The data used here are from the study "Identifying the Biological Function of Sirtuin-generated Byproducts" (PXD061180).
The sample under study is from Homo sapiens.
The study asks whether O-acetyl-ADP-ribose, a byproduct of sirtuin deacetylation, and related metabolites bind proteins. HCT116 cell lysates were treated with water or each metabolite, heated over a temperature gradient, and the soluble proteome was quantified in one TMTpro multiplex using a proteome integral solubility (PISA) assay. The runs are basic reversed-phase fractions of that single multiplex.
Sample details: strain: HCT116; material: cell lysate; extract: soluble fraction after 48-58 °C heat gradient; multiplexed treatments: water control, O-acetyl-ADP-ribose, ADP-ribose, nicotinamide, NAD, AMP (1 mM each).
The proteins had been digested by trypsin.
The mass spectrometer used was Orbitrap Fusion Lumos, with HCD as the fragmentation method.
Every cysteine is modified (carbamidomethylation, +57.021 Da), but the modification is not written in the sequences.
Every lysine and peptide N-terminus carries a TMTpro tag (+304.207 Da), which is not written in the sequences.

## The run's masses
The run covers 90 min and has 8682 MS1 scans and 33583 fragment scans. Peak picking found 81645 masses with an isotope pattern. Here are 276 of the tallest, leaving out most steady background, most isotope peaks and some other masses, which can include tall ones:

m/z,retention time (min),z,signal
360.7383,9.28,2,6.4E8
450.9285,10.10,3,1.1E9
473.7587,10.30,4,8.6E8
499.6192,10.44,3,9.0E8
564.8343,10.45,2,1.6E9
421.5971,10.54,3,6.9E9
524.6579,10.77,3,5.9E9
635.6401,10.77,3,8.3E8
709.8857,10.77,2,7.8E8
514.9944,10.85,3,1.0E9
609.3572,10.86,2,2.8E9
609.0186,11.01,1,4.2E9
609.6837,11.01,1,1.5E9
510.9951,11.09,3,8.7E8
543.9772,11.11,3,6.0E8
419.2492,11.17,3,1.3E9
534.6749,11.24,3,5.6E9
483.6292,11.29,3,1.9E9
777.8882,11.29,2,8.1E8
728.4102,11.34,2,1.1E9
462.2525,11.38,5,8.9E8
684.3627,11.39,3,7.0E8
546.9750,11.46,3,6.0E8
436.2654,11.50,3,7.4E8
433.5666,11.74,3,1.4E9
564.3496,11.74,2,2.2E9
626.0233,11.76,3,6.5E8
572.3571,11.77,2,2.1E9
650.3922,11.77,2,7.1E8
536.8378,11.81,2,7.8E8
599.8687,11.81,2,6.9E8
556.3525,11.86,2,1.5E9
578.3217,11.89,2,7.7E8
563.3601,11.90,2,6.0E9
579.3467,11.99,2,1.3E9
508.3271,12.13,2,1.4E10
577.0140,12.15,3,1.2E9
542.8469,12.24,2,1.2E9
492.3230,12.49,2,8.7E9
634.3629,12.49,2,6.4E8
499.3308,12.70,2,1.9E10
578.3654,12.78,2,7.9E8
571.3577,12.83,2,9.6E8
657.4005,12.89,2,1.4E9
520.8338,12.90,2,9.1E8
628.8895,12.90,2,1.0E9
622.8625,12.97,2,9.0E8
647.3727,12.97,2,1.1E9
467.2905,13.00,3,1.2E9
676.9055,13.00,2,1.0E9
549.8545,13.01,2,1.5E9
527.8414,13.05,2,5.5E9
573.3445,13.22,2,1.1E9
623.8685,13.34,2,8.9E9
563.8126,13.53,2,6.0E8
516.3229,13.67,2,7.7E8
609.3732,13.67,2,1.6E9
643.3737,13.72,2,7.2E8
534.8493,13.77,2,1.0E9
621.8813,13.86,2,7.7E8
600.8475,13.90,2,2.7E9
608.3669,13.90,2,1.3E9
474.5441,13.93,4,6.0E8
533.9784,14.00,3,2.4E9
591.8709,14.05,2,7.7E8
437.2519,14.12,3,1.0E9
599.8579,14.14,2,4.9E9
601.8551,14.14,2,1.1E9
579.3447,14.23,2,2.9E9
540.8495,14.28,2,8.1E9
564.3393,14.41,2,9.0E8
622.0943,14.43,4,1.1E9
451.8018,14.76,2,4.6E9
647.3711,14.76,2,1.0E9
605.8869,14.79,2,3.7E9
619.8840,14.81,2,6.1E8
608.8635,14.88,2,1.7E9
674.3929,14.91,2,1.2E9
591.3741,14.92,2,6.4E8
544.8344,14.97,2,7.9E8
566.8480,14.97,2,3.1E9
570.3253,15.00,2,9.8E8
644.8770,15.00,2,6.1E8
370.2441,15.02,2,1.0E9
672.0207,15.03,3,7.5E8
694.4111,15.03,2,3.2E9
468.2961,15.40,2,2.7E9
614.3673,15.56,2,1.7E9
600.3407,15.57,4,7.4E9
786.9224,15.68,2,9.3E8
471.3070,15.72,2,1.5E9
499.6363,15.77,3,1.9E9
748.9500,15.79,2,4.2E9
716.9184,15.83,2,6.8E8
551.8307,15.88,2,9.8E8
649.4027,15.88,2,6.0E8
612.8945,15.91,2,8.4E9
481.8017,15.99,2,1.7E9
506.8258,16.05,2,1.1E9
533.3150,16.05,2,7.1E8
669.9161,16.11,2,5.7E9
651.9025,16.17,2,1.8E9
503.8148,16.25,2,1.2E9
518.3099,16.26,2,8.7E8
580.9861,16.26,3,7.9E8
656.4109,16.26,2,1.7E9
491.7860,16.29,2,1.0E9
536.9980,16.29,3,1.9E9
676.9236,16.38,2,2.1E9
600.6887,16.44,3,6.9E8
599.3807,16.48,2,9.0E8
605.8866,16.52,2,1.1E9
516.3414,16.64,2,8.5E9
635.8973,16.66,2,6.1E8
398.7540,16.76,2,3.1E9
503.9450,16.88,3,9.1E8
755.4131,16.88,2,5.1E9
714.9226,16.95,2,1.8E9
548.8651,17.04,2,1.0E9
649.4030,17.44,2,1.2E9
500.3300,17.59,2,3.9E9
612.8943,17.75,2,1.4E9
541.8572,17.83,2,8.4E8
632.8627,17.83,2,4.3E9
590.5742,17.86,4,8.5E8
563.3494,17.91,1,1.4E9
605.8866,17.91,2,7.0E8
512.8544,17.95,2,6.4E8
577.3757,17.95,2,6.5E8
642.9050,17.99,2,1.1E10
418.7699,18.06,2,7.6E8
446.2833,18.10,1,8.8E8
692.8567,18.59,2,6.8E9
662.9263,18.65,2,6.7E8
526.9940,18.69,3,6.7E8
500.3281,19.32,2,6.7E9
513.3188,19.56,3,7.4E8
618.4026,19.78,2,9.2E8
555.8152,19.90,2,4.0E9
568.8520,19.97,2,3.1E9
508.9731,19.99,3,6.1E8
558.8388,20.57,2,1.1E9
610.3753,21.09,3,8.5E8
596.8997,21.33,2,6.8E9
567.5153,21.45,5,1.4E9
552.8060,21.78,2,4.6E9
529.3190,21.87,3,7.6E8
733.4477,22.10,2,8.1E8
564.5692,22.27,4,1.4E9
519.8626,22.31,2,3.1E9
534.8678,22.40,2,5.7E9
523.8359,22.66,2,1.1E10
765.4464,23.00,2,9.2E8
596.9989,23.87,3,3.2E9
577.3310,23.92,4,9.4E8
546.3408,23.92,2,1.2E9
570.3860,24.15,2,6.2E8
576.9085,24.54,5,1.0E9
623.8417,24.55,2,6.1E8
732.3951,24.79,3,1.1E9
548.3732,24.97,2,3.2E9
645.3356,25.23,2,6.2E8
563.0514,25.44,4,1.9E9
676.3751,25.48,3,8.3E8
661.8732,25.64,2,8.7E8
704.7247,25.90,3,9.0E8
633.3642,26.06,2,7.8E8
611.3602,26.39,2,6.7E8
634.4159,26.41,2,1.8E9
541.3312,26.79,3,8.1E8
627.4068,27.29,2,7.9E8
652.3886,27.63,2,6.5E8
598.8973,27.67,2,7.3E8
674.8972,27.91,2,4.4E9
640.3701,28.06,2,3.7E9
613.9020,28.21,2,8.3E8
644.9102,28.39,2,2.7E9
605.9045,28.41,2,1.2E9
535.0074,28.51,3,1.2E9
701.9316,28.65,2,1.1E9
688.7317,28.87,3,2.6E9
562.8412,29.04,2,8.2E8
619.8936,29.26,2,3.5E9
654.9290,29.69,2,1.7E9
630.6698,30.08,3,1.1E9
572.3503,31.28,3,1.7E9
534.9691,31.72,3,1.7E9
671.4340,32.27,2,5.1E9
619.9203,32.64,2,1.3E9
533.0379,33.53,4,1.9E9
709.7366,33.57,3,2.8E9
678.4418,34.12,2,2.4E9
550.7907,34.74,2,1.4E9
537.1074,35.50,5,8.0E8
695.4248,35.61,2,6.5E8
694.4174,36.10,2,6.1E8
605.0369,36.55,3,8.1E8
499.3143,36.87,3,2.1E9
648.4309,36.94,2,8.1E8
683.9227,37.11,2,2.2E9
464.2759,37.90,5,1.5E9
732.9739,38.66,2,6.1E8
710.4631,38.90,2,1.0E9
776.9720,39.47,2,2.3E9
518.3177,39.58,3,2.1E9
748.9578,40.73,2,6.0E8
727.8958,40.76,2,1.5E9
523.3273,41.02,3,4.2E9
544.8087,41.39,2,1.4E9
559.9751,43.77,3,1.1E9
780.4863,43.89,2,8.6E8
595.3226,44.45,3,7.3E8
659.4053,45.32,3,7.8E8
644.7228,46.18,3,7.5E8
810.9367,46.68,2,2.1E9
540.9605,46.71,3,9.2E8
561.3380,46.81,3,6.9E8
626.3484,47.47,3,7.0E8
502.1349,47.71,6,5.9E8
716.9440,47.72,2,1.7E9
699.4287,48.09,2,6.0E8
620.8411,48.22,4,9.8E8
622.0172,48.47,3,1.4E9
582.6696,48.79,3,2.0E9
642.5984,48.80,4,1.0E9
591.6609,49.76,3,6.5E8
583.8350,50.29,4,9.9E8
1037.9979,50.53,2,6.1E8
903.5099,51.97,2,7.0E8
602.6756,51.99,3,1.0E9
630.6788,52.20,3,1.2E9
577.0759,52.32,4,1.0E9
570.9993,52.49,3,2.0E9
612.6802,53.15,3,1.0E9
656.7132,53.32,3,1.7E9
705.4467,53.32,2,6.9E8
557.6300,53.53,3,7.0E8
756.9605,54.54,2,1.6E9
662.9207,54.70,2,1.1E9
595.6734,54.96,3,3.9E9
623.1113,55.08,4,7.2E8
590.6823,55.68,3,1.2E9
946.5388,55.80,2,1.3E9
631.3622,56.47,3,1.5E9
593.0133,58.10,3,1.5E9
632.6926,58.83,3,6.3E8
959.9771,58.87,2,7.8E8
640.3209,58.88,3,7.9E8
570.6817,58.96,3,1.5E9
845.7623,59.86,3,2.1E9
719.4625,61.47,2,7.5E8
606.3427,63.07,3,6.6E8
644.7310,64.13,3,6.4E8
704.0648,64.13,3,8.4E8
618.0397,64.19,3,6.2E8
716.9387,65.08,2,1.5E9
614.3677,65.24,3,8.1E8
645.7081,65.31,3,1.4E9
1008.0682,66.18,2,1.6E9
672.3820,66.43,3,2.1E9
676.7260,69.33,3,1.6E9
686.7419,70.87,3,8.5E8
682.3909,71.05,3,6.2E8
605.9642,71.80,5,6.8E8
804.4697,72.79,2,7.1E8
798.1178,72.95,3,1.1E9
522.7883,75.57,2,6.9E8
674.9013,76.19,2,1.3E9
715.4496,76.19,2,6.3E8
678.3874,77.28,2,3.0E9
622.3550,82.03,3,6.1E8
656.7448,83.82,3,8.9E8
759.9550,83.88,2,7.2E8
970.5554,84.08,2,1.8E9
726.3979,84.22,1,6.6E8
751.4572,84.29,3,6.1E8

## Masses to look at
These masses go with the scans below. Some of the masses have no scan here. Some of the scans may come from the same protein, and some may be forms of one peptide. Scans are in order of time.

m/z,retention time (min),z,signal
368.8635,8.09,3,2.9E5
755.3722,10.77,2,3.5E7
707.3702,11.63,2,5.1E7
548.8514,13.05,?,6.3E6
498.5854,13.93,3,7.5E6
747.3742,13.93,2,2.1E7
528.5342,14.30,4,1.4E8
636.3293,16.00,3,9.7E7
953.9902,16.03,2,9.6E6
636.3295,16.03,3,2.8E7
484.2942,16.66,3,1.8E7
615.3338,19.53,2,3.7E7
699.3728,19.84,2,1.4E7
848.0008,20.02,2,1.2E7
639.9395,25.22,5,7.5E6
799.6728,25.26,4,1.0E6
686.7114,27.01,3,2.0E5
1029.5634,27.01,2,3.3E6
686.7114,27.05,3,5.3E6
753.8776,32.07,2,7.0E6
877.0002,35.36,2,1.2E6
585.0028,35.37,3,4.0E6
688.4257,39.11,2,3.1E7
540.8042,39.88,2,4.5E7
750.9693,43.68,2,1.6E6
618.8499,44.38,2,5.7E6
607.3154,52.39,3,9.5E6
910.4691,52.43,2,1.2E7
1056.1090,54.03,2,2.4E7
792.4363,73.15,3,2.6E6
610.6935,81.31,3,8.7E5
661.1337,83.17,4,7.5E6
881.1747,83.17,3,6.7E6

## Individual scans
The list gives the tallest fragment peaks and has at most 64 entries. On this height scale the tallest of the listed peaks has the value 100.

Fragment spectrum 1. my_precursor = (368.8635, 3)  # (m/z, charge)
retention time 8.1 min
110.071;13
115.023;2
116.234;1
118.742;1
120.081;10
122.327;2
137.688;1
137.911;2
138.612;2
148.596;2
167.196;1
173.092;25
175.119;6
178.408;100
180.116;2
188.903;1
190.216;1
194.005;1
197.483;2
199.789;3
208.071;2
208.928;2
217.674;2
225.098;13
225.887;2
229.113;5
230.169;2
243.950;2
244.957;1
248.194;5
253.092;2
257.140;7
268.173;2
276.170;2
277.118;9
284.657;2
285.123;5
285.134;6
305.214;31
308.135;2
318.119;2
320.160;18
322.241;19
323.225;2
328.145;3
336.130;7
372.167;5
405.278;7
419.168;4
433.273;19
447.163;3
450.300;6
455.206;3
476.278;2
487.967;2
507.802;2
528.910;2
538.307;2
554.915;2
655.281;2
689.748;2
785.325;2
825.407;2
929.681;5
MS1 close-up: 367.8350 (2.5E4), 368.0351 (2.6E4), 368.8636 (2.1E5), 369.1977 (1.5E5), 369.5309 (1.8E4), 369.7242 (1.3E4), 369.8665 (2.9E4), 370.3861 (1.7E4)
Leading candidate: none found

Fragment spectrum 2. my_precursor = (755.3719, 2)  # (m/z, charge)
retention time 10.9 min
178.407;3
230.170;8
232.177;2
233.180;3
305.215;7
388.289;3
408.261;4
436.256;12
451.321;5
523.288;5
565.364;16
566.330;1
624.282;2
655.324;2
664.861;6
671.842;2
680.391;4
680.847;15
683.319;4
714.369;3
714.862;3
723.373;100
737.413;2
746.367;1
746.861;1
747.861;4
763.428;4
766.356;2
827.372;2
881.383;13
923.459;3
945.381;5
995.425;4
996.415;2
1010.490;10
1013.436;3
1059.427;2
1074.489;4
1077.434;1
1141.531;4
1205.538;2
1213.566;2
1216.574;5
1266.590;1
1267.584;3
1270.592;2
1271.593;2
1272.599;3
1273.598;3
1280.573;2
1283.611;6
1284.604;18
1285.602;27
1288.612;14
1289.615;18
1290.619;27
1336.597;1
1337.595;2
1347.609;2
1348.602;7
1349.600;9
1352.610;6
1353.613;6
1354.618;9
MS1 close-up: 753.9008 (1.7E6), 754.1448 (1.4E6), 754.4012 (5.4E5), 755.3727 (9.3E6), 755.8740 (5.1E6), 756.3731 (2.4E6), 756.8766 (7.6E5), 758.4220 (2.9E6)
Leading candidate: MSCM[Oxidation]DNK
Assignment confidence: 90%
Alternatives: nothing close
Identified fragments: y1 = 451.321, y2 = 565.364, y3 = 680.391, y6 = 1074.489, b1 = 436.256, b2 = 523.288, b3 = 683.319, b5 = 945.381, b6 = 1059.427, y4-CH4SO = 763.428, y5-CH4SO = 923.459, y6-CH4SO = 1010.490, b4-CH4SO = 766.356, b5-CH4SO = 881.383, b6-CH4SO = 995.425, a1 = 408.261, a3 = 655.324, p-CH4SO(2+) = 723.373, p-H2O(2+) = 746.367, p-NH3(2+) = 746.861, tag ion = 305.215

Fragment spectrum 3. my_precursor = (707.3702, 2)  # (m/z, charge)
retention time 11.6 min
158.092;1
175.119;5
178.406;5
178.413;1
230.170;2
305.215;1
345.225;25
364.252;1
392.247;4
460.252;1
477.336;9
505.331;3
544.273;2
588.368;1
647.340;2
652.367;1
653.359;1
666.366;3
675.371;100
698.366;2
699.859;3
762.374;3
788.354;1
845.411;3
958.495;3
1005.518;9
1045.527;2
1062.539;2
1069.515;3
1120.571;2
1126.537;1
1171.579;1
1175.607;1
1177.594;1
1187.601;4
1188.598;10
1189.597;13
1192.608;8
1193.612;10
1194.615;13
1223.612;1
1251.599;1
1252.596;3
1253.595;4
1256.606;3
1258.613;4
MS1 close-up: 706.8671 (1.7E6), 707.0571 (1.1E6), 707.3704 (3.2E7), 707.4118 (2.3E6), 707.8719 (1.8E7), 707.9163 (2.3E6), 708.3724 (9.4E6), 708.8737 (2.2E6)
Leading candidate: SIM[Oxidation]GGSTDGLR
Assignment confidence: 99%
Alternatives: nothing close
Identified fragments: y1 = 175.119, y3 = 345.225, y4 = 460.252, y8 = 762.374, b1 = 392.247, b2 = 505.331, b3 = 652.367, b8 = 1069.515, b9 = 1126.537, y1-NH3 = 158.092, y5-NH3 = 544.273, y9-CH4SO = 845.411, y10-CH4SO = 958.495, b3-CH4SO = 588.368, b8-CH4SO = 1005.518, b9-CH4SO = 1062.539, a1 = 364.252, a2 = 477.336, p-CH4SO(2+) = 675.371, p-H2O(2+) = 698.366, tag ion = 305.215

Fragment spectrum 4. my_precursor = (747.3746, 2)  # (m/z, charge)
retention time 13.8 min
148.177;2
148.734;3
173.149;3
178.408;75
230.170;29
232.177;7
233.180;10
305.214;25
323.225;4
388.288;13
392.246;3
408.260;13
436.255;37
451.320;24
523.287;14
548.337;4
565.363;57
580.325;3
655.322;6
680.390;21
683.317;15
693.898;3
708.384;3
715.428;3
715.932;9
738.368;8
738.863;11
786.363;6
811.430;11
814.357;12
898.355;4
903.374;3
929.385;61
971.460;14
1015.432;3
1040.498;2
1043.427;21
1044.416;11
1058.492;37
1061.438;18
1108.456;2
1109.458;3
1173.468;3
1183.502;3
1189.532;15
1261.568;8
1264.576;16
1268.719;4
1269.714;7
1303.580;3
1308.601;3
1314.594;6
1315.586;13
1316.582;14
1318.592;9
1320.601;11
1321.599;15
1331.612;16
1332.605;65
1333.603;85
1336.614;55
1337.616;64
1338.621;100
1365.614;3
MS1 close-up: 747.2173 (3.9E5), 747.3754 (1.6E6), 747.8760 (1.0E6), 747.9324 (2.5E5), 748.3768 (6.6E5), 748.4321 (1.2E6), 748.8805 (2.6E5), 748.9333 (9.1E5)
Compared with scan 2, this peptide measures about 15.99 Da lighter. The peaks in common include scan 2's b1, b2, b3, y1, y2 and y3. Moved by the same mass: that scan's b5 to 929.385, b6 to 1043.427, y6 to 1058.492.
Leading candidate: MSCMDNK
Assignment confidence: 99%
Alternatives: nothing close
Identified fragments: y1 = 451.320, y2 = 565.363, y3 = 680.390, y4 = 811.430, y5 = 971.460, y6 = 1058.492, b1 = 436.255, b2 = 523.287, b3 = 683.317, b4 = 814.357, b5 = 929.385, b6 = 1043.427, y2-NH3 = 548.337, a1 = 408.260, a3 = 655.322, a4 = 786.363, a6 = 1015.432, p-H2O(2+) = 738.368, p-NH3(2+) = 738.863, tag ion = 305.214

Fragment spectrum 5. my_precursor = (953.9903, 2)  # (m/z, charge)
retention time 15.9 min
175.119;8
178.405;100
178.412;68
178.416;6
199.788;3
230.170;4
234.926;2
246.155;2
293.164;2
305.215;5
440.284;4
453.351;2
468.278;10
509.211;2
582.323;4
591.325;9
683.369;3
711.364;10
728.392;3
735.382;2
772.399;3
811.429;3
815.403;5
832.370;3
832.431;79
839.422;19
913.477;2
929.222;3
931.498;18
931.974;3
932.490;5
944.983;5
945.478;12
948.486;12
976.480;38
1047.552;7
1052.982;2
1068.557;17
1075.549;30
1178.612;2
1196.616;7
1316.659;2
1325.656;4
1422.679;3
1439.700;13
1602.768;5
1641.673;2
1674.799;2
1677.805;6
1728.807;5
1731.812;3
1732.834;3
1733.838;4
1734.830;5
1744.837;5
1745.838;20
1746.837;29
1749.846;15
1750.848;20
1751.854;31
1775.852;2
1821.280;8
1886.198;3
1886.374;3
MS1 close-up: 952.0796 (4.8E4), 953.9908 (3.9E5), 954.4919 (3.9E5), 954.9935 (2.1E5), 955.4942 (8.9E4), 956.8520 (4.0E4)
Leading candidate: YNEQHVPGSPFTAR
Assignment confidence: 99%
Alternatives: nothing close
Identified fragments: y1 = 175.119, y2 = 246.155, y5 = 591.325, y7 = 735.382, y8 = 832.431, y9 = 931.498, y10 = 1068.557, y11 = 1196.616, y12 = 1325.656, y13 = 1439.700, b1 = 468.278, b2 = 582.323, b3 = 711.364, b4 = 839.422, b5 = 976.480, b6 = 1075.549, b9 = 1316.659, y8-NH3 = 815.403, y11-H2O = 1178.612, y13-NH3 = 1422.679, a1 = 440.284, a3 = 683.369, a4 = 811.429, a5 = 948.486, a6 = 1047.552, p-H2O(2+) = 944.983, p-NH3(2+) = 945.478, int(NEQH) = 509.211, tag ion = 305.215

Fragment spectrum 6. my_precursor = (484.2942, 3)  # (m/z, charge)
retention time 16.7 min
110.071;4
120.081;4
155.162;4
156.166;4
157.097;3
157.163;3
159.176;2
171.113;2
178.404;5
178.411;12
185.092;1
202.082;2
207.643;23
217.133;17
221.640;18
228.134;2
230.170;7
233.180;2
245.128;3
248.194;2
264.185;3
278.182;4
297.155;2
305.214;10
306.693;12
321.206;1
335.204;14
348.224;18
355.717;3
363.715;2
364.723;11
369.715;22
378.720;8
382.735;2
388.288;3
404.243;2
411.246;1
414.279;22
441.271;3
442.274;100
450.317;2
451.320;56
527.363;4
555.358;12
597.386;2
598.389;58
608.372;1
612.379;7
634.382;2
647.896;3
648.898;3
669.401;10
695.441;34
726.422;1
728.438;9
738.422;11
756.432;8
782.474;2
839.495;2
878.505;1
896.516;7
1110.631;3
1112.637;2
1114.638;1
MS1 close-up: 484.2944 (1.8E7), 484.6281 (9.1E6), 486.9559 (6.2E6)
Leading candidate: HIGGSPFK
Assignment confidence: 99%
Alternatives: nothing close
Identified fragments: y1 = 451.320, y2 = 598.389, y3 = 695.441, y3(2+) = 348.224, y4 = 782.474, y5 = 839.495, y6 = 896.516, b1 = 442.274, b1(2+) = 221.640, b2 = 555.358, b2(2+) = 278.182, b3 = 612.379, b3(2+) = 306.693, b4 = 669.401, b4(2+) = 335.204, b5 = 756.432, b5(2+) = 378.720, y4-H2O(2+) = 382.735, y5-H2O(2+) = 411.246, y6-H2O = 878.505, b5-H2O = 738.422, b5-H2O(2+) = 369.715, a1 = 414.279, a2 = 527.363, a5 = 728.438, int(SP-CO) = 157.097, int(IG) = 171.113, int(SP) = 185.092, int(GGS) = 202.082, int(PF-CO) = 217.133, int(IGG) = 228.134, int(PF) = 245.128, H immonium = 110.071, F immonium = 120.081, tag ion = 305.214

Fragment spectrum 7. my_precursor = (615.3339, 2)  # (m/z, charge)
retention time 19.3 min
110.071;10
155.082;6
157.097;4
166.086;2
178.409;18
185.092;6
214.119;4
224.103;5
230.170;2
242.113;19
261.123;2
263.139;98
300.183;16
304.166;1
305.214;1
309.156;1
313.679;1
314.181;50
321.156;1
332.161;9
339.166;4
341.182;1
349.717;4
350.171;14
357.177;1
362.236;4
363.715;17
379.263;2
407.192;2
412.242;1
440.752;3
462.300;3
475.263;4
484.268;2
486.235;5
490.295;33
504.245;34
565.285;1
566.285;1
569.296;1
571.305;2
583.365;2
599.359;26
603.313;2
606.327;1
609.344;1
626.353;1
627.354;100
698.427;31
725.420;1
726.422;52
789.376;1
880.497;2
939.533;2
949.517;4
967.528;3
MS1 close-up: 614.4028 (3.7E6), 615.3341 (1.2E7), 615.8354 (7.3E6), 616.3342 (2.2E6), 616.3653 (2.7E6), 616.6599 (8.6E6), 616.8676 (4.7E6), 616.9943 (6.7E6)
Leading candidate: GQHVPGSPF
Assignment confidence: 99%
Alternatives: nothing close
Identified fragments: y1 = 166.086, y2 = 263.139, y3 = 350.171, y4 = 407.192, y5 = 504.245, y6 = 603.313, b1 = 362.236, b2 = 490.295, b3 = 627.354, b4 = 726.422, b4(2+) = 363.715, b5(2+) = 412.242, b6 = 880.497, b6(2+) = 440.752, b7 = 967.528, b7(2+) = 484.268, y3-H2O = 332.161, y5-H2O = 486.235, b3-H2O = 609.344, b7-H2O = 949.517, b7-H2O(2+) = 475.263, a2 = 462.300, a3 = 599.359, a4 = 698.427, a7 = 939.533, p-H2O(2+) = 606.327, int(PG) = 155.082, int(SP-CO) = 157.097, int(SP) = 185.092, int(PGS-H2O) = 224.103, int(PGS) = 242.113, int(PGSP) = 339.166, int(VPGS) = 341.182, H immonium = 110.071, tag ion = 305.214

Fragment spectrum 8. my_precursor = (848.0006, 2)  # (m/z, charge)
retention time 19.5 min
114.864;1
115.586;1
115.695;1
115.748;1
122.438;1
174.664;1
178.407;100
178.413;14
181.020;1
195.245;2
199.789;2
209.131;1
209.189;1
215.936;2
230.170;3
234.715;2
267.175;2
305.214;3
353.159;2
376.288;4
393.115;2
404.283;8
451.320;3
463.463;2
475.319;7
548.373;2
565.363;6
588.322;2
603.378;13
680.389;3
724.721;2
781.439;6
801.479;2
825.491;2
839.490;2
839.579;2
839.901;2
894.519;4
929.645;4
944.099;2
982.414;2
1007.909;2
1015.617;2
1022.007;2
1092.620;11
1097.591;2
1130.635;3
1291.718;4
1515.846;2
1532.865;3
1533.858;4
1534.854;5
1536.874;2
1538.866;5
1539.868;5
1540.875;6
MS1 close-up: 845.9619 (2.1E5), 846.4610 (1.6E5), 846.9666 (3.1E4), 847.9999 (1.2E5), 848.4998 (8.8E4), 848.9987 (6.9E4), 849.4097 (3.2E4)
Leading candidate: VAQPTITDNK
Assignment confidence: 99%
Alternatives: nothing close
Identified fragments: y1 = 451.320, y2 = 565.363, y3 = 680.389, y4 = 781.439, y5 = 894.519, y7 = 1092.620, y9 = 1291.718, b1 = 404.283, b2 = 475.319, b3 = 603.378, b5 = 801.479, b7 = 1015.617, b8 = 1130.635, a1 = 376.288, p-NH3(2+) = 839.490, tag ion = 305.214

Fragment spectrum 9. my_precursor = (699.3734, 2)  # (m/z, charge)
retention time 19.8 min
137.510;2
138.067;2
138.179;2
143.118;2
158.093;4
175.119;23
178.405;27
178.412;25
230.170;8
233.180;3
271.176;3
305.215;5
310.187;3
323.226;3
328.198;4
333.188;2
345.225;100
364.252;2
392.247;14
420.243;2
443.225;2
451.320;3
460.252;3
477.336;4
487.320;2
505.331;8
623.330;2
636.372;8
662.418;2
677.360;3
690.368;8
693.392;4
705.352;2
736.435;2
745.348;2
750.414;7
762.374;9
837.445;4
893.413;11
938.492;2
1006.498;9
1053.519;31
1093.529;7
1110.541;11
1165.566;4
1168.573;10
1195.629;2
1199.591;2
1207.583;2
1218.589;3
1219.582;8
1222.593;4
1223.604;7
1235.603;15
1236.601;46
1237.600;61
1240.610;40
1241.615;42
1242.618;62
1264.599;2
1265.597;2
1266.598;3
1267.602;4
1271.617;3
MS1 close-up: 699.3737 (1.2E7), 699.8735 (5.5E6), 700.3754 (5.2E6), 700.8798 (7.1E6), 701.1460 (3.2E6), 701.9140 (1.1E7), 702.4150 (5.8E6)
Compared with scan 3, this peptide measures about 15.99 Da lighter. Recurring here: scan 3's b1, b2, y1, y3, y4 and y8. Shifted by that mass: that scan's b3 to 636.372, b8 to 1053.519, b9 to 1110.541.
Leading candidate: SIMGGSTDGLR
Assignment confidence: 99%
Alternatives: nothing close
Identified fragments: y1 = 175.119, y3 = 345.225, y4 = 460.252, y7 = 705.352, y8 = 762.374, y9 = 893.413, y10 = 1006.498, b1 = 392.247, b2 = 505.331, b3 = 636.372, b4 = 693.392, b5 = 750.414, b6 = 837.445, b7 = 938.492, b8 = 1053.519, b9 = 1110.541, y1-NH3 = 158.093, y2-NH3 = 271.176, y3-NH3 = 328.198, y4-NH3 = 443.225, y8-NH3 = 745.348, b2-H2O = 487.320, a1 = 364.252, a2 = 477.336, p-H2O(2+) = 690.368, tag ion = 305.215

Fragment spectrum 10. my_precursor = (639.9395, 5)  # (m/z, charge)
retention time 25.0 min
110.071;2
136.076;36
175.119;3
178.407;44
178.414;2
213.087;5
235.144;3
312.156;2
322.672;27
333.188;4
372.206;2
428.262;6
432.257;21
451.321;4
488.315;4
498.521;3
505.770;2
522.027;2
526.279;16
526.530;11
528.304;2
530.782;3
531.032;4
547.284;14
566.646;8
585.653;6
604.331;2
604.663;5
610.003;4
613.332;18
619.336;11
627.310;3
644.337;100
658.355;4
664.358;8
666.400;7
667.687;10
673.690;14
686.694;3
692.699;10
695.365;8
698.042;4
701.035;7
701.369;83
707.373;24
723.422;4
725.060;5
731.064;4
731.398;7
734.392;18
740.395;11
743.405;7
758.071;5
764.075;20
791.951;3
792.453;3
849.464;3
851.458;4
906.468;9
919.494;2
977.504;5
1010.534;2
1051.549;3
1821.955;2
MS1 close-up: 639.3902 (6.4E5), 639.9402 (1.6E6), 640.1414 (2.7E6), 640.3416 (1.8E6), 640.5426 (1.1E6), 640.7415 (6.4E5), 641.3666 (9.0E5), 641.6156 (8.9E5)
Leading candidate: KTHIQDNHDGTYTVAYVPDVTGR
Assignment confidence: 99%
Alternatives: nothing close
Identified fragments: y1 = 175.119, y3 = 333.188, y4 = 432.257, y5 = 547.284, y6 = 644.337, y6(2+) = 322.672, y7 = 743.405, y7(2+) = 372.206, y8 = 906.468, y9 = 977.504, b3(2+) = 488.315, b6(2+) = 666.400, b7(2+) = 723.422, b8(2+) = 791.951, b8(3+) = 528.304, b9(2+) = 849.464, b9(3+) = 566.646, b10(3+) = 585.653, b11(3+) = 619.336, b12(3+) = 673.690, b13(3+) = 707.373, b14(3+) = 740.395, b15(3+) = 764.075, b17(3+) = 851.458, y6-NH3 = 627.310, b11-H2O(2+) = 919.494, b13-H2O(2+) = 1051.549, int(PD) = 213.087, int(VPD) = 312.156, H immonium = 110.071, Y immonium = 136.076, b8(2+) iso1 = 792.453

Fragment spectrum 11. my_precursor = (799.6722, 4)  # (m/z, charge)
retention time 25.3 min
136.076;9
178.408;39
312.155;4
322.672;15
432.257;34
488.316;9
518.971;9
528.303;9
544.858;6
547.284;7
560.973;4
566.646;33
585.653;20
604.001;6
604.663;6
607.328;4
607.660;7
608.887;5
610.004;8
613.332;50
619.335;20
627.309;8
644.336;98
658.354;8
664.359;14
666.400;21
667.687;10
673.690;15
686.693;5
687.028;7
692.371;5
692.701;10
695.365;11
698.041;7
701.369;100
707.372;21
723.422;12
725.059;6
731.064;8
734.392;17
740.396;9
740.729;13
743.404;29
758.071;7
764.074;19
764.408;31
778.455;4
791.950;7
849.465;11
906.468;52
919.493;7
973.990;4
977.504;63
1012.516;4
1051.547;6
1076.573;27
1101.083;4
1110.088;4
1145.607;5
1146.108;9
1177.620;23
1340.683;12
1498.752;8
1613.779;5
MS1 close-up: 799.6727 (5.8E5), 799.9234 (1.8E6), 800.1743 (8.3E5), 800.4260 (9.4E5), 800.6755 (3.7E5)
The same neutral mass as scan 10, at another charge and at about the same time. Shared peaks include that scan's b15(3+), y4, y5, y6, y6(2+), y7, y8 and y9.
Leading candidate: KTHIQDNHDGTYTVAYVPDVTGR
Assignment confidence: 99%
Alternatives: nothing close
Identified fragments: y4 = 432.257, y5 = 547.284, y6 = 644.336, y6(2+) = 322.672, y7 = 743.404, y8 = 906.468, y9 = 977.504, y10 = 1076.573, y11 = 1177.620, y12 = 1340.683, y14 = 1498.752, y15 = 1613.779, b3(2+) = 488.316, b4(2+) = 544.858, b5(2+) = 608.887, b6(2+) = 666.400, b7(2+) = 723.422, b8(2+) = 791.950, b8(3+) = 528.303, b9(2+) = 849.465, b9(3+) = 566.646, b10(3+) = 585.653, b11(3+) = 619.335, b12(3+) = 673.690, b13(3+) = 707.372, b14(2+) = 1110.088, b14(3+) = 740.396, b15(2+) = 1145.607, b15(3+) = 764.074, y6-NH3 = 627.309, b11-H2O(2+) = 919.493, b13-H2O(2+) = 1051.547, b14-H2O(2+) = 1101.083, int(VPD) = 312.155, Y immonium = 136.076, b14(3+) iso1 = 740.729, b15(3+) iso1 = 764.408, b15(2+) iso1 = 1146.108

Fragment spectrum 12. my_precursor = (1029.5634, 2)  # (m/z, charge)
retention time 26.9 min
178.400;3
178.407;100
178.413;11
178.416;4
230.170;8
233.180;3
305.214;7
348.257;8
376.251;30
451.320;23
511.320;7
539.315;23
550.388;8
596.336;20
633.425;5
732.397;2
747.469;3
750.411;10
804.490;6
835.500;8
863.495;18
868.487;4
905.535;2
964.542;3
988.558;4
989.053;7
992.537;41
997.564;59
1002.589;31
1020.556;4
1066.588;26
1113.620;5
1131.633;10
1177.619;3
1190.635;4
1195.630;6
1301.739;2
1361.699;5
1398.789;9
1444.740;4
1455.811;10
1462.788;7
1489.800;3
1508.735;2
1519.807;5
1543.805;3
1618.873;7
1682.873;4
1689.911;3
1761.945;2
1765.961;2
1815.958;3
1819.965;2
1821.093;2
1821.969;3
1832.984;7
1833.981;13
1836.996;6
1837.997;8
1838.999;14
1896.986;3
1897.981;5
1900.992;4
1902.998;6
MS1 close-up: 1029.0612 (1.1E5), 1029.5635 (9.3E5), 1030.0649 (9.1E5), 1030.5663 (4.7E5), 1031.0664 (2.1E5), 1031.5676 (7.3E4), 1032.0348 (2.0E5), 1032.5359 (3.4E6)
Leading candidate: AYGPGIEPTGNM[Oxidation]VK
Assignment confidence: 99%
Alternatives: nothing close
Identified fragments: y1 = 451.320, y2 = 550.388, y5 = 868.487, y7 = 1066.588, y8 = 1195.630, y11 = 1462.788, y12 = 1519.807, y13 = 1682.873, b1 = 376.251, b2 = 539.315, b3 = 596.336, b5 = 750.411, b6 = 863.495, b7 = 992.537, b9 = 1190.635, b11 = 1361.699, b12 = 1508.735, y3-CH4SO = 633.425, y4-CH4SO = 747.469, y5-CH4SO = 804.490, y6-CH4SO = 905.535, y7-CH4SO = 1002.589, y8-CH4SO = 1131.633, y8-H2O = 1177.619, y10-CH4SO = 1301.739, y11-CH4SO = 1398.789, y12-CH4SO = 1455.811, y13-CH4SO = 1618.873, b5-H2O = 732.397, b12-CH4SO = 1444.740, b13-CH4SO = 1543.805, a1 = 348.257, a2 = 511.320, a6 = 835.500, a7 = 964.542, p-CH4SO(2+) = 997.564, p-H2O(2+) = 1020.556, tag ion = 305.214

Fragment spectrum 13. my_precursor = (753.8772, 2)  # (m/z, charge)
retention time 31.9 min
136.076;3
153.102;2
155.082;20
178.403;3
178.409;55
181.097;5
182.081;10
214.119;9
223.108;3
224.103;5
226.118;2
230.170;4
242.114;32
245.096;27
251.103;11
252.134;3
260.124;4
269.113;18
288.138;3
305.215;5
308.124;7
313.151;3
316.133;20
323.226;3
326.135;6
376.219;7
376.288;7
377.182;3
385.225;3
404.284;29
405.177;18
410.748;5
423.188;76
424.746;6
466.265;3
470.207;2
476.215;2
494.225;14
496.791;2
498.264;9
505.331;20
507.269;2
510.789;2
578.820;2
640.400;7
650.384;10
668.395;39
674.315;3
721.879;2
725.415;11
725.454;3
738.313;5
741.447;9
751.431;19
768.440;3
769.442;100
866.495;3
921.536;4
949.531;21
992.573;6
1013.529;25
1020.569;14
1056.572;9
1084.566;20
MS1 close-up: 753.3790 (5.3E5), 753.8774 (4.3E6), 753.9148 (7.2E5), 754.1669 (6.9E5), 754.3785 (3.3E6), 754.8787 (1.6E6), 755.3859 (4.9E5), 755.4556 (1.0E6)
Leading candidate: VTYTPM[Oxidation]APGSY
Assignment confidence: 99%
Alternatives: nothing close
Identified fragments: y1 = 182.081, y2 = 269.113, y3 = 326.135, y4 = 423.188, y5 = 494.225, y7 = 738.313, b1 = 404.284, b2 = 505.331, b3 = 668.395, b4 = 769.442, b5 = 866.495, b6 = 1013.529, b7 = 1084.566, y2-H2O = 251.103, y3-H2O = 308.124, y4-H2O = 405.177, y5-H2O = 476.215, y7-CH4SO = 674.315, b3-H2O = 650.384, b4-H2O = 751.431, b6-CH4SO = 949.531, b7-CH4SO = 1020.569, a1 = 376.288, a3 = 640.400, a4 = 741.447, a7 = 1056.572, p-CH4SO(2+) = 721.879, int(PG) = 155.082, int(PGS-H2O) = 224.103, int(APG) = 226.118, int(PGS) = 242.114, int(PM[Oxidation]) = 245.096, int(APGS) = 313.151, int(PM[Oxidation]A) = 316.133, int(PM[Oxidation]APG) = 470.207, Y immonium = 136.076, tag ion = 305.215

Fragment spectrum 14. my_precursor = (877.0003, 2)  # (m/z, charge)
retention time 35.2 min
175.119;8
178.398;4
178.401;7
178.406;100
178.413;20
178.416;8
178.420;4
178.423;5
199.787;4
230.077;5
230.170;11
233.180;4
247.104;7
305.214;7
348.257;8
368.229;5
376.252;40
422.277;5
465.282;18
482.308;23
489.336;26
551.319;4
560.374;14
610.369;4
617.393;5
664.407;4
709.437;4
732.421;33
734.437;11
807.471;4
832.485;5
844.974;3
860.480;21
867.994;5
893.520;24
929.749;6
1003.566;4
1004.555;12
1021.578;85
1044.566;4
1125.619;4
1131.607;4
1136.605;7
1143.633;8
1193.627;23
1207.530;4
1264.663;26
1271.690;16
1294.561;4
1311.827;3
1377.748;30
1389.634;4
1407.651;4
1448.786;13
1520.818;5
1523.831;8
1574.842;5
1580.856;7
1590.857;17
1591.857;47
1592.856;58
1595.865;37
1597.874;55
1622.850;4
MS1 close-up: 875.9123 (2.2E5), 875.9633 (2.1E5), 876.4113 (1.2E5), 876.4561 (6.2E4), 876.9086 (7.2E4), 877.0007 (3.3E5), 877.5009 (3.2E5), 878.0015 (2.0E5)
Leading candidate: ALAGDQPSVQPPLR
Assignment confidence: 99%
Alternatives: nothing close
Identified fragments: y1 = 175.119, y4 = 482.308, y5 = 610.369, y6 = 709.437, y8 = 893.520, y9 = 1021.578, y10 = 1136.605, y11 = 1193.627, y12 = 1264.663, y13 = 1377.748, b1 = 376.252, b2 = 489.336, b3 = 560.374, b4 = 617.393, b5 = 732.421, b6 = 860.480, b8 = 1044.566, b9 = 1143.633, b10 = 1271.690, y3-NH3 = 368.229, y4-NH3 = 465.282, y9-H2O = 1003.566, y9-NH3 = 1004.555, b9-H2O = 1125.619, a1 = 348.257, a6 = 832.485, p-H2O(2+) = 867.994, tag ion = 305.214

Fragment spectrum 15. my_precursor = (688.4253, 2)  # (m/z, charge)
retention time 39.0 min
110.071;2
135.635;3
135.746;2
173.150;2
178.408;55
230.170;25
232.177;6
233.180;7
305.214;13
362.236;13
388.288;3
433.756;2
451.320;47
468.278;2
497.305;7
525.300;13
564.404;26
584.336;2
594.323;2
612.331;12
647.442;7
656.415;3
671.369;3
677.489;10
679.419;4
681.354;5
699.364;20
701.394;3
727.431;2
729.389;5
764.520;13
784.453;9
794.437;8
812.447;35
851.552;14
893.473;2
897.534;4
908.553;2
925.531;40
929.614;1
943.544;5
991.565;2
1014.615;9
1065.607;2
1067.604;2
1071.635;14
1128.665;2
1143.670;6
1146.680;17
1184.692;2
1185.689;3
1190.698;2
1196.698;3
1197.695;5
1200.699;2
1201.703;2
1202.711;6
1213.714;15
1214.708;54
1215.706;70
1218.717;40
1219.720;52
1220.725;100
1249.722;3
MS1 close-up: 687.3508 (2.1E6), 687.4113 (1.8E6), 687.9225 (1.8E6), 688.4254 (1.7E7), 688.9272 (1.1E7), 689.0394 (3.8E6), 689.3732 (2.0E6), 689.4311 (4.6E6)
Leading candidate: GYSSLLK
Assignment confidence: 99%
Alternatives: nothing close
Identified fragments: y1 = 451.320, y2 = 564.404, y3 = 677.489, y4 = 764.520, y5 = 851.552, y6 = 1014.615, b1 = 362.236, b2 = 525.300, b3 = 612.331, b4 = 699.364, b5 = 812.447, b6 = 925.531, b3-H2O = 594.323, b4-H2O = 681.354, b5-H2O = 794.437, a2 = 497.305, a3 = 584.336, a4 = 671.369, a5 = 784.453, a6 = 897.534, p-H2O(2+) = 679.419, tag ion = 305.214

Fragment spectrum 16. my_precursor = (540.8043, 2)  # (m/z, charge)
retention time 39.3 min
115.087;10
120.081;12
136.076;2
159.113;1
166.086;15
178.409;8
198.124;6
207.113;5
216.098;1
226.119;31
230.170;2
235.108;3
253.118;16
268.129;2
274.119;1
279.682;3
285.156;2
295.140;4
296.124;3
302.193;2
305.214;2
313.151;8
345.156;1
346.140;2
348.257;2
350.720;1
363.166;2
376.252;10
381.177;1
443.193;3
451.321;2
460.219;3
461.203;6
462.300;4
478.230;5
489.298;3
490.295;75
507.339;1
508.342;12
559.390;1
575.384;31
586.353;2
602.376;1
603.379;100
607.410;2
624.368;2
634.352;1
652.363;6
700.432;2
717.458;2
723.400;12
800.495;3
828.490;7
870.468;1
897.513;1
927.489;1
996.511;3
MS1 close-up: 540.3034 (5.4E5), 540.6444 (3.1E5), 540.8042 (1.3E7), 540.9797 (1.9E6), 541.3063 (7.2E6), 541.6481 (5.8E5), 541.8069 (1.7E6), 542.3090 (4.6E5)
Leading candidate: ANLPQSF
Assignment confidence: 99%
Alternatives: nothing close
Identified fragments: y1 = 166.086, y2 = 253.118, y3 = 381.177, y4 = 478.230, b1 = 376.252, b2 = 490.295, b3 = 603.379, b4 = 700.432, b5 = 828.490, y2-H2O = 235.108, y3-H2O = 363.166, y4-H2O = 460.219, y4-NH3 = 461.203, b3-NH3 = 586.353, b6-H2O = 897.513, a1 = 348.257, a2 = 462.300, a3 = 575.384, a5 = 800.495, int(PQ-CO) = 198.124, int(QS) = 216.098, int(PQ) = 226.119, int(PQS-H2O) = 295.140, int(PQS) = 313.151, F immonium = 120.081, tag ion = 305.214

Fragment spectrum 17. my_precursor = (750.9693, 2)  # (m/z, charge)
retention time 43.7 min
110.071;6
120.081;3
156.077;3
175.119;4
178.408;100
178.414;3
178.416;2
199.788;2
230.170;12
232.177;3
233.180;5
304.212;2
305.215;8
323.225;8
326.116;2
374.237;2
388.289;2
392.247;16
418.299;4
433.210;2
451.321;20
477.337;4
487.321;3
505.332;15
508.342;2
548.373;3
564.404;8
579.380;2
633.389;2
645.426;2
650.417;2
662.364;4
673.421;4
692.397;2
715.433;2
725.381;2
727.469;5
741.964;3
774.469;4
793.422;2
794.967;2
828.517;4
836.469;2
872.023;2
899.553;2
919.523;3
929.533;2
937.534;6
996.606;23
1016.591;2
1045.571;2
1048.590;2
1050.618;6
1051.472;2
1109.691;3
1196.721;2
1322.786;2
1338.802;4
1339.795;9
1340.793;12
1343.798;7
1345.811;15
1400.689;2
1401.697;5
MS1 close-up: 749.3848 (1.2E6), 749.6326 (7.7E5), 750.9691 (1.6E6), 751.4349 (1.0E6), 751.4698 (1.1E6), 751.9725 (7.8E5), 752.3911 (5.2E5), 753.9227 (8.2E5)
Leading candidate: SLPATYIK
Assignment confidence: 99%
Alternatives: nothing close
Identified fragments: y1 = 451.321, y2 = 564.404, y3 = 727.469, y4 = 828.517, y5 = 899.553, y6 = 996.606, y7 = 1109.691, b1 = 392.247, b2 = 505.332, b4 = 673.421, b5 = 774.469, b6 = 937.534, b7 = 1050.618, b2-H2O = 487.321, b6-H2O = 919.523, a2 = 477.337, a4 = 645.426, p-H2O(2+) = 741.964, int(PATY) = 433.210, tag ion = 305.215

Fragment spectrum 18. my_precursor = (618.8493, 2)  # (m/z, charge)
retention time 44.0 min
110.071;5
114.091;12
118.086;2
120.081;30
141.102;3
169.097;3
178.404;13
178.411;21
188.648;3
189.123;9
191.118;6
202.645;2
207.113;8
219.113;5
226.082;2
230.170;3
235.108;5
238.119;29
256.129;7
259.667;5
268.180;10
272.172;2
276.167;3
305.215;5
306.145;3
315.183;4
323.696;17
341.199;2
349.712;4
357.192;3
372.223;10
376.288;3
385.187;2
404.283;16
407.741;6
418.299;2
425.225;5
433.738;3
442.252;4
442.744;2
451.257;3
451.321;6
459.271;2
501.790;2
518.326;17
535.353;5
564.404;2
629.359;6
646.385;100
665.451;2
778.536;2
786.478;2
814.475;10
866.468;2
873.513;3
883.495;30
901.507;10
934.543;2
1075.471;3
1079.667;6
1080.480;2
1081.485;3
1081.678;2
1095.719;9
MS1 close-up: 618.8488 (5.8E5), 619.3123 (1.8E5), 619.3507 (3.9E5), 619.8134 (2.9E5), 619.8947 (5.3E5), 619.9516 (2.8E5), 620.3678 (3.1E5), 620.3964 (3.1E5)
Leading candidate: VNQPASFAV
Assignment confidence: 99%
Alternatives: nothing close
Identified fragments: y1 = 118.086, y2 = 189.123, b1 = 404.283, b2 = 518.326, b3 = 646.385, b5 = 814.475, b6 = 901.507, b3-NH3 = 629.359, b6-H2O = 883.495, a1 = 376.288, a5 = 786.478, a6 = 873.513, int(PA-CO) = 141.102, int(PA) = 169.097, int(FA-CO) = 191.118, int(SF-CO) = 207.113, int(FA) = 219.113, int(SF) = 235.108, int(PAS-H2O) = 238.119, int(PAS) = 256.129, int(ASF) = 306.145, F immonium = 120.081, tag ion = 305.215

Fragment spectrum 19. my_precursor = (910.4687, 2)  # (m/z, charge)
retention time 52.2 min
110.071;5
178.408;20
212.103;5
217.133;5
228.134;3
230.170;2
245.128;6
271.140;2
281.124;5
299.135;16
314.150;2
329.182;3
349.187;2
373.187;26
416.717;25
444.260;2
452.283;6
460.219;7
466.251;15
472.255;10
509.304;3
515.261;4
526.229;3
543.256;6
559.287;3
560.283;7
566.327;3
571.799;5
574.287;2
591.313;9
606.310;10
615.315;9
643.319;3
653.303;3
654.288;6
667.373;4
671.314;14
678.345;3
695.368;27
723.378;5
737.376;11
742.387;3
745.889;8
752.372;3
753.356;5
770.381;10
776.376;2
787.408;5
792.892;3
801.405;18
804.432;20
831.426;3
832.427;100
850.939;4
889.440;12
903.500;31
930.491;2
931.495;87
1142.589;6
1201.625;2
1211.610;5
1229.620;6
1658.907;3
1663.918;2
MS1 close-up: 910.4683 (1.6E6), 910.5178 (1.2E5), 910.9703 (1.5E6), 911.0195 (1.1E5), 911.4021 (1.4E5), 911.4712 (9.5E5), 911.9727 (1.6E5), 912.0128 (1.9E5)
Leading candidate: FGGEHVPNSPFQVT
Assignment confidence: 99%
Alternatives: nothing close
Identified fragments: y5 = 591.313, y6 = 678.345, y8 = 889.440, b1 = 452.283, b2 = 509.304, b3 = 566.327, b4 = 695.368, b5 = 832.427, b6 = 931.495, b8 = 1142.589, b8(2+) = 571.799, b9 = 1229.620, b9(2+) = 615.315, b11(2+) = 737.376, b12(2+) = 801.405, b13(2+) = 850.939, y3-H2O = 329.182, y5-NH3 = 574.287, b9-H2O = 1211.610, b9-H2O(2+) = 606.310, b12-NH3(2+) = 792.892, a4 = 667.373, a5 = 804.432, a6 = 903.500, a9 = 1201.625, int(PN) = 212.103, int(PF-CO) = 217.133, int(QV) = 228.134, int(PF) = 245.128, int(PNS-H2O) = 281.124, int(PNS) = 299.135, int(PFQ) = 373.187, int(SPFQ) = 460.219, int(PFQV) = 472.255, int(PNSPF) = 543.256, int(PNSPFQ) = 671.314, H immonium = 110.071

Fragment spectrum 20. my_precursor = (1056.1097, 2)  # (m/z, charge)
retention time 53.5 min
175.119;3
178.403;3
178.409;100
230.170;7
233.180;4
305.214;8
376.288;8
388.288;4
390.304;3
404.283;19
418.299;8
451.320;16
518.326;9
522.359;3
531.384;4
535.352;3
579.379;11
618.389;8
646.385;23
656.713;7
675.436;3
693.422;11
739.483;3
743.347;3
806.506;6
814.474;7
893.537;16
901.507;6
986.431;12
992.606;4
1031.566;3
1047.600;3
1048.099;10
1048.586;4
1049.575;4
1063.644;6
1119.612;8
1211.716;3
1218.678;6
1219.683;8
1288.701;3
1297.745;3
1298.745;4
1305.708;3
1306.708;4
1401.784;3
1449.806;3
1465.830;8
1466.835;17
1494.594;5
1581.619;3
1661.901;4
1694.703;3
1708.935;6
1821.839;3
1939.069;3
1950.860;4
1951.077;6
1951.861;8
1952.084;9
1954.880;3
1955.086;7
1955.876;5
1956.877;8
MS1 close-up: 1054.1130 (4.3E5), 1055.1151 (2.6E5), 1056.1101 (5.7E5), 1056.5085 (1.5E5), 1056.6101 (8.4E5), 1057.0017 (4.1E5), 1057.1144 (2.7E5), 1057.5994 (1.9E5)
Relative to scan 18, the neutral mass is about 874.52 Da heavier. Recurring here: that scan's b1, b2, b3, b5 and b6. Shifted by that mass: scan 18's y1 to 992.606 (y7 here), y2 to 1063.644 (y8 here).
Leading candidate: VNQPASFAVSLNGAK
Assignment confidence: 99%
Alternatives: nothing close
Identified fragments: y1 = 451.320, y2 = 522.359, y3 = 579.379, y4 = 693.422, y5 = 806.506, y6 = 893.537, y7 = 992.606, y8 = 1063.644, y10 = 1297.745, y12 = 1465.830, b1 = 404.283, b2 = 518.326, b3 = 646.385, b5 = 814.474, b6 = 901.507, b8 = 1119.612, b9 = 1218.678, b10 = 1305.708, a1 = 376.288, a3 = 618.389, p-NH3(2+) = 1047.600, tag ion = 305.214, b9 iso1 = 1219.683, y10 iso1 = 1298.745, b10 iso1 = 1306.708

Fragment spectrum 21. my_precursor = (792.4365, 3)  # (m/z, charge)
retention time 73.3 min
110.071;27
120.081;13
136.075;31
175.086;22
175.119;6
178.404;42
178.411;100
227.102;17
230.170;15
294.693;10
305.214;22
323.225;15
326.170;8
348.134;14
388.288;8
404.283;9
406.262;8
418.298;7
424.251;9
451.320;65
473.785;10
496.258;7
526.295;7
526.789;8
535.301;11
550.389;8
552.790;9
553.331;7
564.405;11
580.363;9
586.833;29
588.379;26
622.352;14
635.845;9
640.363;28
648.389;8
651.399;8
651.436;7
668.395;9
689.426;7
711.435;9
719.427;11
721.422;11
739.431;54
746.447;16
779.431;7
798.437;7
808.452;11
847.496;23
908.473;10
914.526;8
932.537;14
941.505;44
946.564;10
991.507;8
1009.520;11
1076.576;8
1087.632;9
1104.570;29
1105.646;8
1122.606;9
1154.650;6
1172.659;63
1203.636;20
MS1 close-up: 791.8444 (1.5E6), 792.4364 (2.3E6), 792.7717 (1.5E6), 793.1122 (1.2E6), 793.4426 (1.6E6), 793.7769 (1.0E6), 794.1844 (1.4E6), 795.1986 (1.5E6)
Leading candidate: TFSVW[Oxidation]YVPEVTGTHK
Assignment confidence: 90%
Alternatives: nothing close
Identified fragments: y1 = 451.320, y2 = 588.379, y2(2+) = 294.693, y3 = 689.426, y4 = 746.447, y5 = 847.496, y5(2+) = 424.251, y6 = 946.564, y6(2+) = 473.785, y8 = 1172.659, y8(2+) = 586.833, b1 = 406.262, b2 = 553.331, b3 = 640.363, b4 = 739.431, b5 = 941.505, b6 = 1104.570, b7 = 1203.636, y8-H2O = 1154.650, b3-H2O = 622.352, b4-H2O = 721.422, a4 = 711.435, a6 = 1076.576, int(PE) = 227.102, int(VPE) = 326.170, H immonium = 110.071, F immonium = 120.081, Y immonium = 136.075, tag ion = 305.214

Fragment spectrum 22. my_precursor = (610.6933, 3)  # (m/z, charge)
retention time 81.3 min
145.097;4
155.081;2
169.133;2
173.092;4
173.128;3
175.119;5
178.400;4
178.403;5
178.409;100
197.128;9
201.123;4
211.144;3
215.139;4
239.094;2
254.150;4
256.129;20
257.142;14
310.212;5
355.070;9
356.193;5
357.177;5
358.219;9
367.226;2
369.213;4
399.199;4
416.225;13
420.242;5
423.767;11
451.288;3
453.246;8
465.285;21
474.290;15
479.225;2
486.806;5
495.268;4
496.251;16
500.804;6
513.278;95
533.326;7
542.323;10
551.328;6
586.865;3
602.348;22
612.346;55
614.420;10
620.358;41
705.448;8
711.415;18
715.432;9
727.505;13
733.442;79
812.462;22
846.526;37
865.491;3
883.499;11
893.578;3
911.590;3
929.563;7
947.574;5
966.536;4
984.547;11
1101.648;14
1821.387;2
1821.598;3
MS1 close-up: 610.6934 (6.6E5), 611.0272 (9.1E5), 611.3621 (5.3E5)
Leading candidate: DLSLLTATVVPPSGR
Assignment confidence: 99%
Alternatives: nothing close
Identified fragments: y1 = 175.119, y4 = 416.225, y5 = 513.278, y5(2+) = 257.142, y6 = 612.346, y7 = 711.415, y8 = 812.462, y9 = 883.499, y10 = 984.547, b1 = 420.242, b2 = 533.326, b3 = 620.358, b4 = 733.442, b5 = 846.526, b6 = 947.574, y4-NH3 = 399.199, y5-H2O = 495.268, y5-NH3 = 496.251, y9-H2O = 865.491, y10-H2O = 966.536, b3-H2O = 602.348, b4-H2O = 715.432, b6-H2O = 929.563, b8-H2O = 1101.648, a4 = 705.448, int(TA-CO) = 145.097, int(TA-H2O) = 155.081, int(VP-CO) = 169.133, int(TA) = 173.092, int(LS-CO) = 173.128, int(VP) = 197.128, int(LS) = 201.123, int(LT) = 215.139

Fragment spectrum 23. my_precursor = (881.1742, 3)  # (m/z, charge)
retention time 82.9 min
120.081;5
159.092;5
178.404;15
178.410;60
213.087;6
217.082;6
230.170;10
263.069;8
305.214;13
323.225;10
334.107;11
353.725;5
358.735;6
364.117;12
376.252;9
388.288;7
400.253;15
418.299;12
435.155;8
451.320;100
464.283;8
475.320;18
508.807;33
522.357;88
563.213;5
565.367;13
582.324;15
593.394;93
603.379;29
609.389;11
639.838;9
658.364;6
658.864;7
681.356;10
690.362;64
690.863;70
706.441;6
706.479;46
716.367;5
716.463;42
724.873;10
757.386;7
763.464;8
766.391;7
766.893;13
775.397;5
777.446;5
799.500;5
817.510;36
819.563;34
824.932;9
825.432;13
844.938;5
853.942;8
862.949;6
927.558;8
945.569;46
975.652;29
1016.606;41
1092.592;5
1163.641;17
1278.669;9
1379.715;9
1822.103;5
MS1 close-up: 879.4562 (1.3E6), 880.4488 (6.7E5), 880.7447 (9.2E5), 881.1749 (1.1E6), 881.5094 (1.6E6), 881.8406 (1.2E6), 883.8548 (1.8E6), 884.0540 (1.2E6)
Leading candidate: AVQLTQAM[Oxidation]DTSTVGVLLAAK
Assignment confidence: 99%
Alternatives: nothing close
Identified fragments: y1 = 451.320, y2 = 522.357, y3 = 593.394, y4 = 706.479, y5 = 819.563, y7 = 975.652, b1 = 376.252, b2 = 475.320, b3 = 603.379, b4 = 716.463, b5 = 817.510, b6 = 945.569, b7 = 1016.606, b8 = 1163.641, b9 = 1278.669, b10 = 1379.715, b5-H2O = 799.500, b6-H2O = 927.558, int(DT) = 217.082, int(M[Oxidation]D) = 263.069, int(AM[Oxidation]D) = 334.107, int(M[Oxidation]DT) = 364.117, int(AM[Oxidation]DT) = 435.155, tag ion = 305.214

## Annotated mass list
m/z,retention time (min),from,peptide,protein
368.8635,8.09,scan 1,unknown,-
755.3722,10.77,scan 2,MSCM[Oxidation]DNK,FLNA
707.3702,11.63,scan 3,SIM[Oxidation]GGSTDGLR,SEC31A
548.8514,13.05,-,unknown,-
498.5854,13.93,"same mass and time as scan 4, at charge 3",MSCMDNK,FLNA
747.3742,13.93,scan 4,MSCMDNK,FLNA
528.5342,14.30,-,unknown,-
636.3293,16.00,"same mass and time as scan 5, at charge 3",YNEQHVPGSPFTAR,FLNA
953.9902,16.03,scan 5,YNEQHVPGSPFTAR,FLNA
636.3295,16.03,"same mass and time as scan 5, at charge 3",YNEQHVPGSPFTAR,FLNA
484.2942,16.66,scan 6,HIGGSPFK,FLNA
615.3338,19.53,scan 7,GQHVPGSPF,FLNA (or a close relative)
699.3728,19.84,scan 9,SIMGGSTDGLR,SEC31A
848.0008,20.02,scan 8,VAQPTITDNK,FLNA
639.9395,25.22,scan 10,KTHIQDNHDGTYTVAYVPDVTGR,FLNA
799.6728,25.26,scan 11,KTHIQDNHDGTYTVAYVPDVTGR,FLNA
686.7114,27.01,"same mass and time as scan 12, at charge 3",AYGPGIEPTGNM[Oxidation]VK,FLNA
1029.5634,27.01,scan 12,AYGPGIEPTGNM[Oxidation]VK,FLNA
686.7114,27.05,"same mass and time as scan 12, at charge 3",AYGPGIEPTGNM[Oxidation]VK,FLNA
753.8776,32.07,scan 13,VTYTPM[Oxidation]APGSY,FLNA
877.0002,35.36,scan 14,ALAGDQPSVQPPLR,FLNA
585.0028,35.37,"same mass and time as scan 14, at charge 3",ALAGDQPSVQPPLR,FLNA
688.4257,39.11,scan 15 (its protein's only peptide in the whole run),GYSSLLK,DDX5 (rests on one peptide)
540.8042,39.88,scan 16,ANLPQSF,FLNA
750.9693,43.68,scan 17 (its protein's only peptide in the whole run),SLPATYIK,RIMS3 (rests on one peptide)
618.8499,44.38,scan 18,VNQPASFAV,FLNA (or a close relative)
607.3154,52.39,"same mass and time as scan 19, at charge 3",FGGEHVPNSPFQVT,FLNA
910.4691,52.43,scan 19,FGGEHVPNSPFQVT,FLNA
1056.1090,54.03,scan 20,VNQPASFAVSLNGAK,FLNA
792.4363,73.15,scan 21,TFSVW[Oxidation]YVPEVTGTHK,FLNA
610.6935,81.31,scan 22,DLSLLTATVVPPSGR,FLNA
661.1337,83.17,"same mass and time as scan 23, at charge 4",AVQLTQAM[Oxidation]DTSTVGVLLAAK,SEC31A
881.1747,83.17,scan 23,AVQLTQAM[Oxidation]DTSTVGVLLAAK,SEC31A

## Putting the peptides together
- Scans 2, 4, 5, 6, 7, 8, 10, 11, 12, 13, 14, 16, 18, 19, 20, 21 and 22: 15 peptides of Filamin-A (FLNA, P21333). These scans cover residues 286-299, 341-355, 1400-1406, 1465-1471, 1593-1615, 1726-1753, 1815-1824, 1938-1951, 1979-1993, 2218-2226, 2347-2361, 2485-2495 and 2506-2513 of its 2647 residues. 2 of the peptides could also come from a close relative.
- Scans 3, 9 and 23: 2 peptides of Protein transport protein Sec31A (SEC31A, O94979). These scans cover residues 332-342 and 730-749 of its 1220 residues.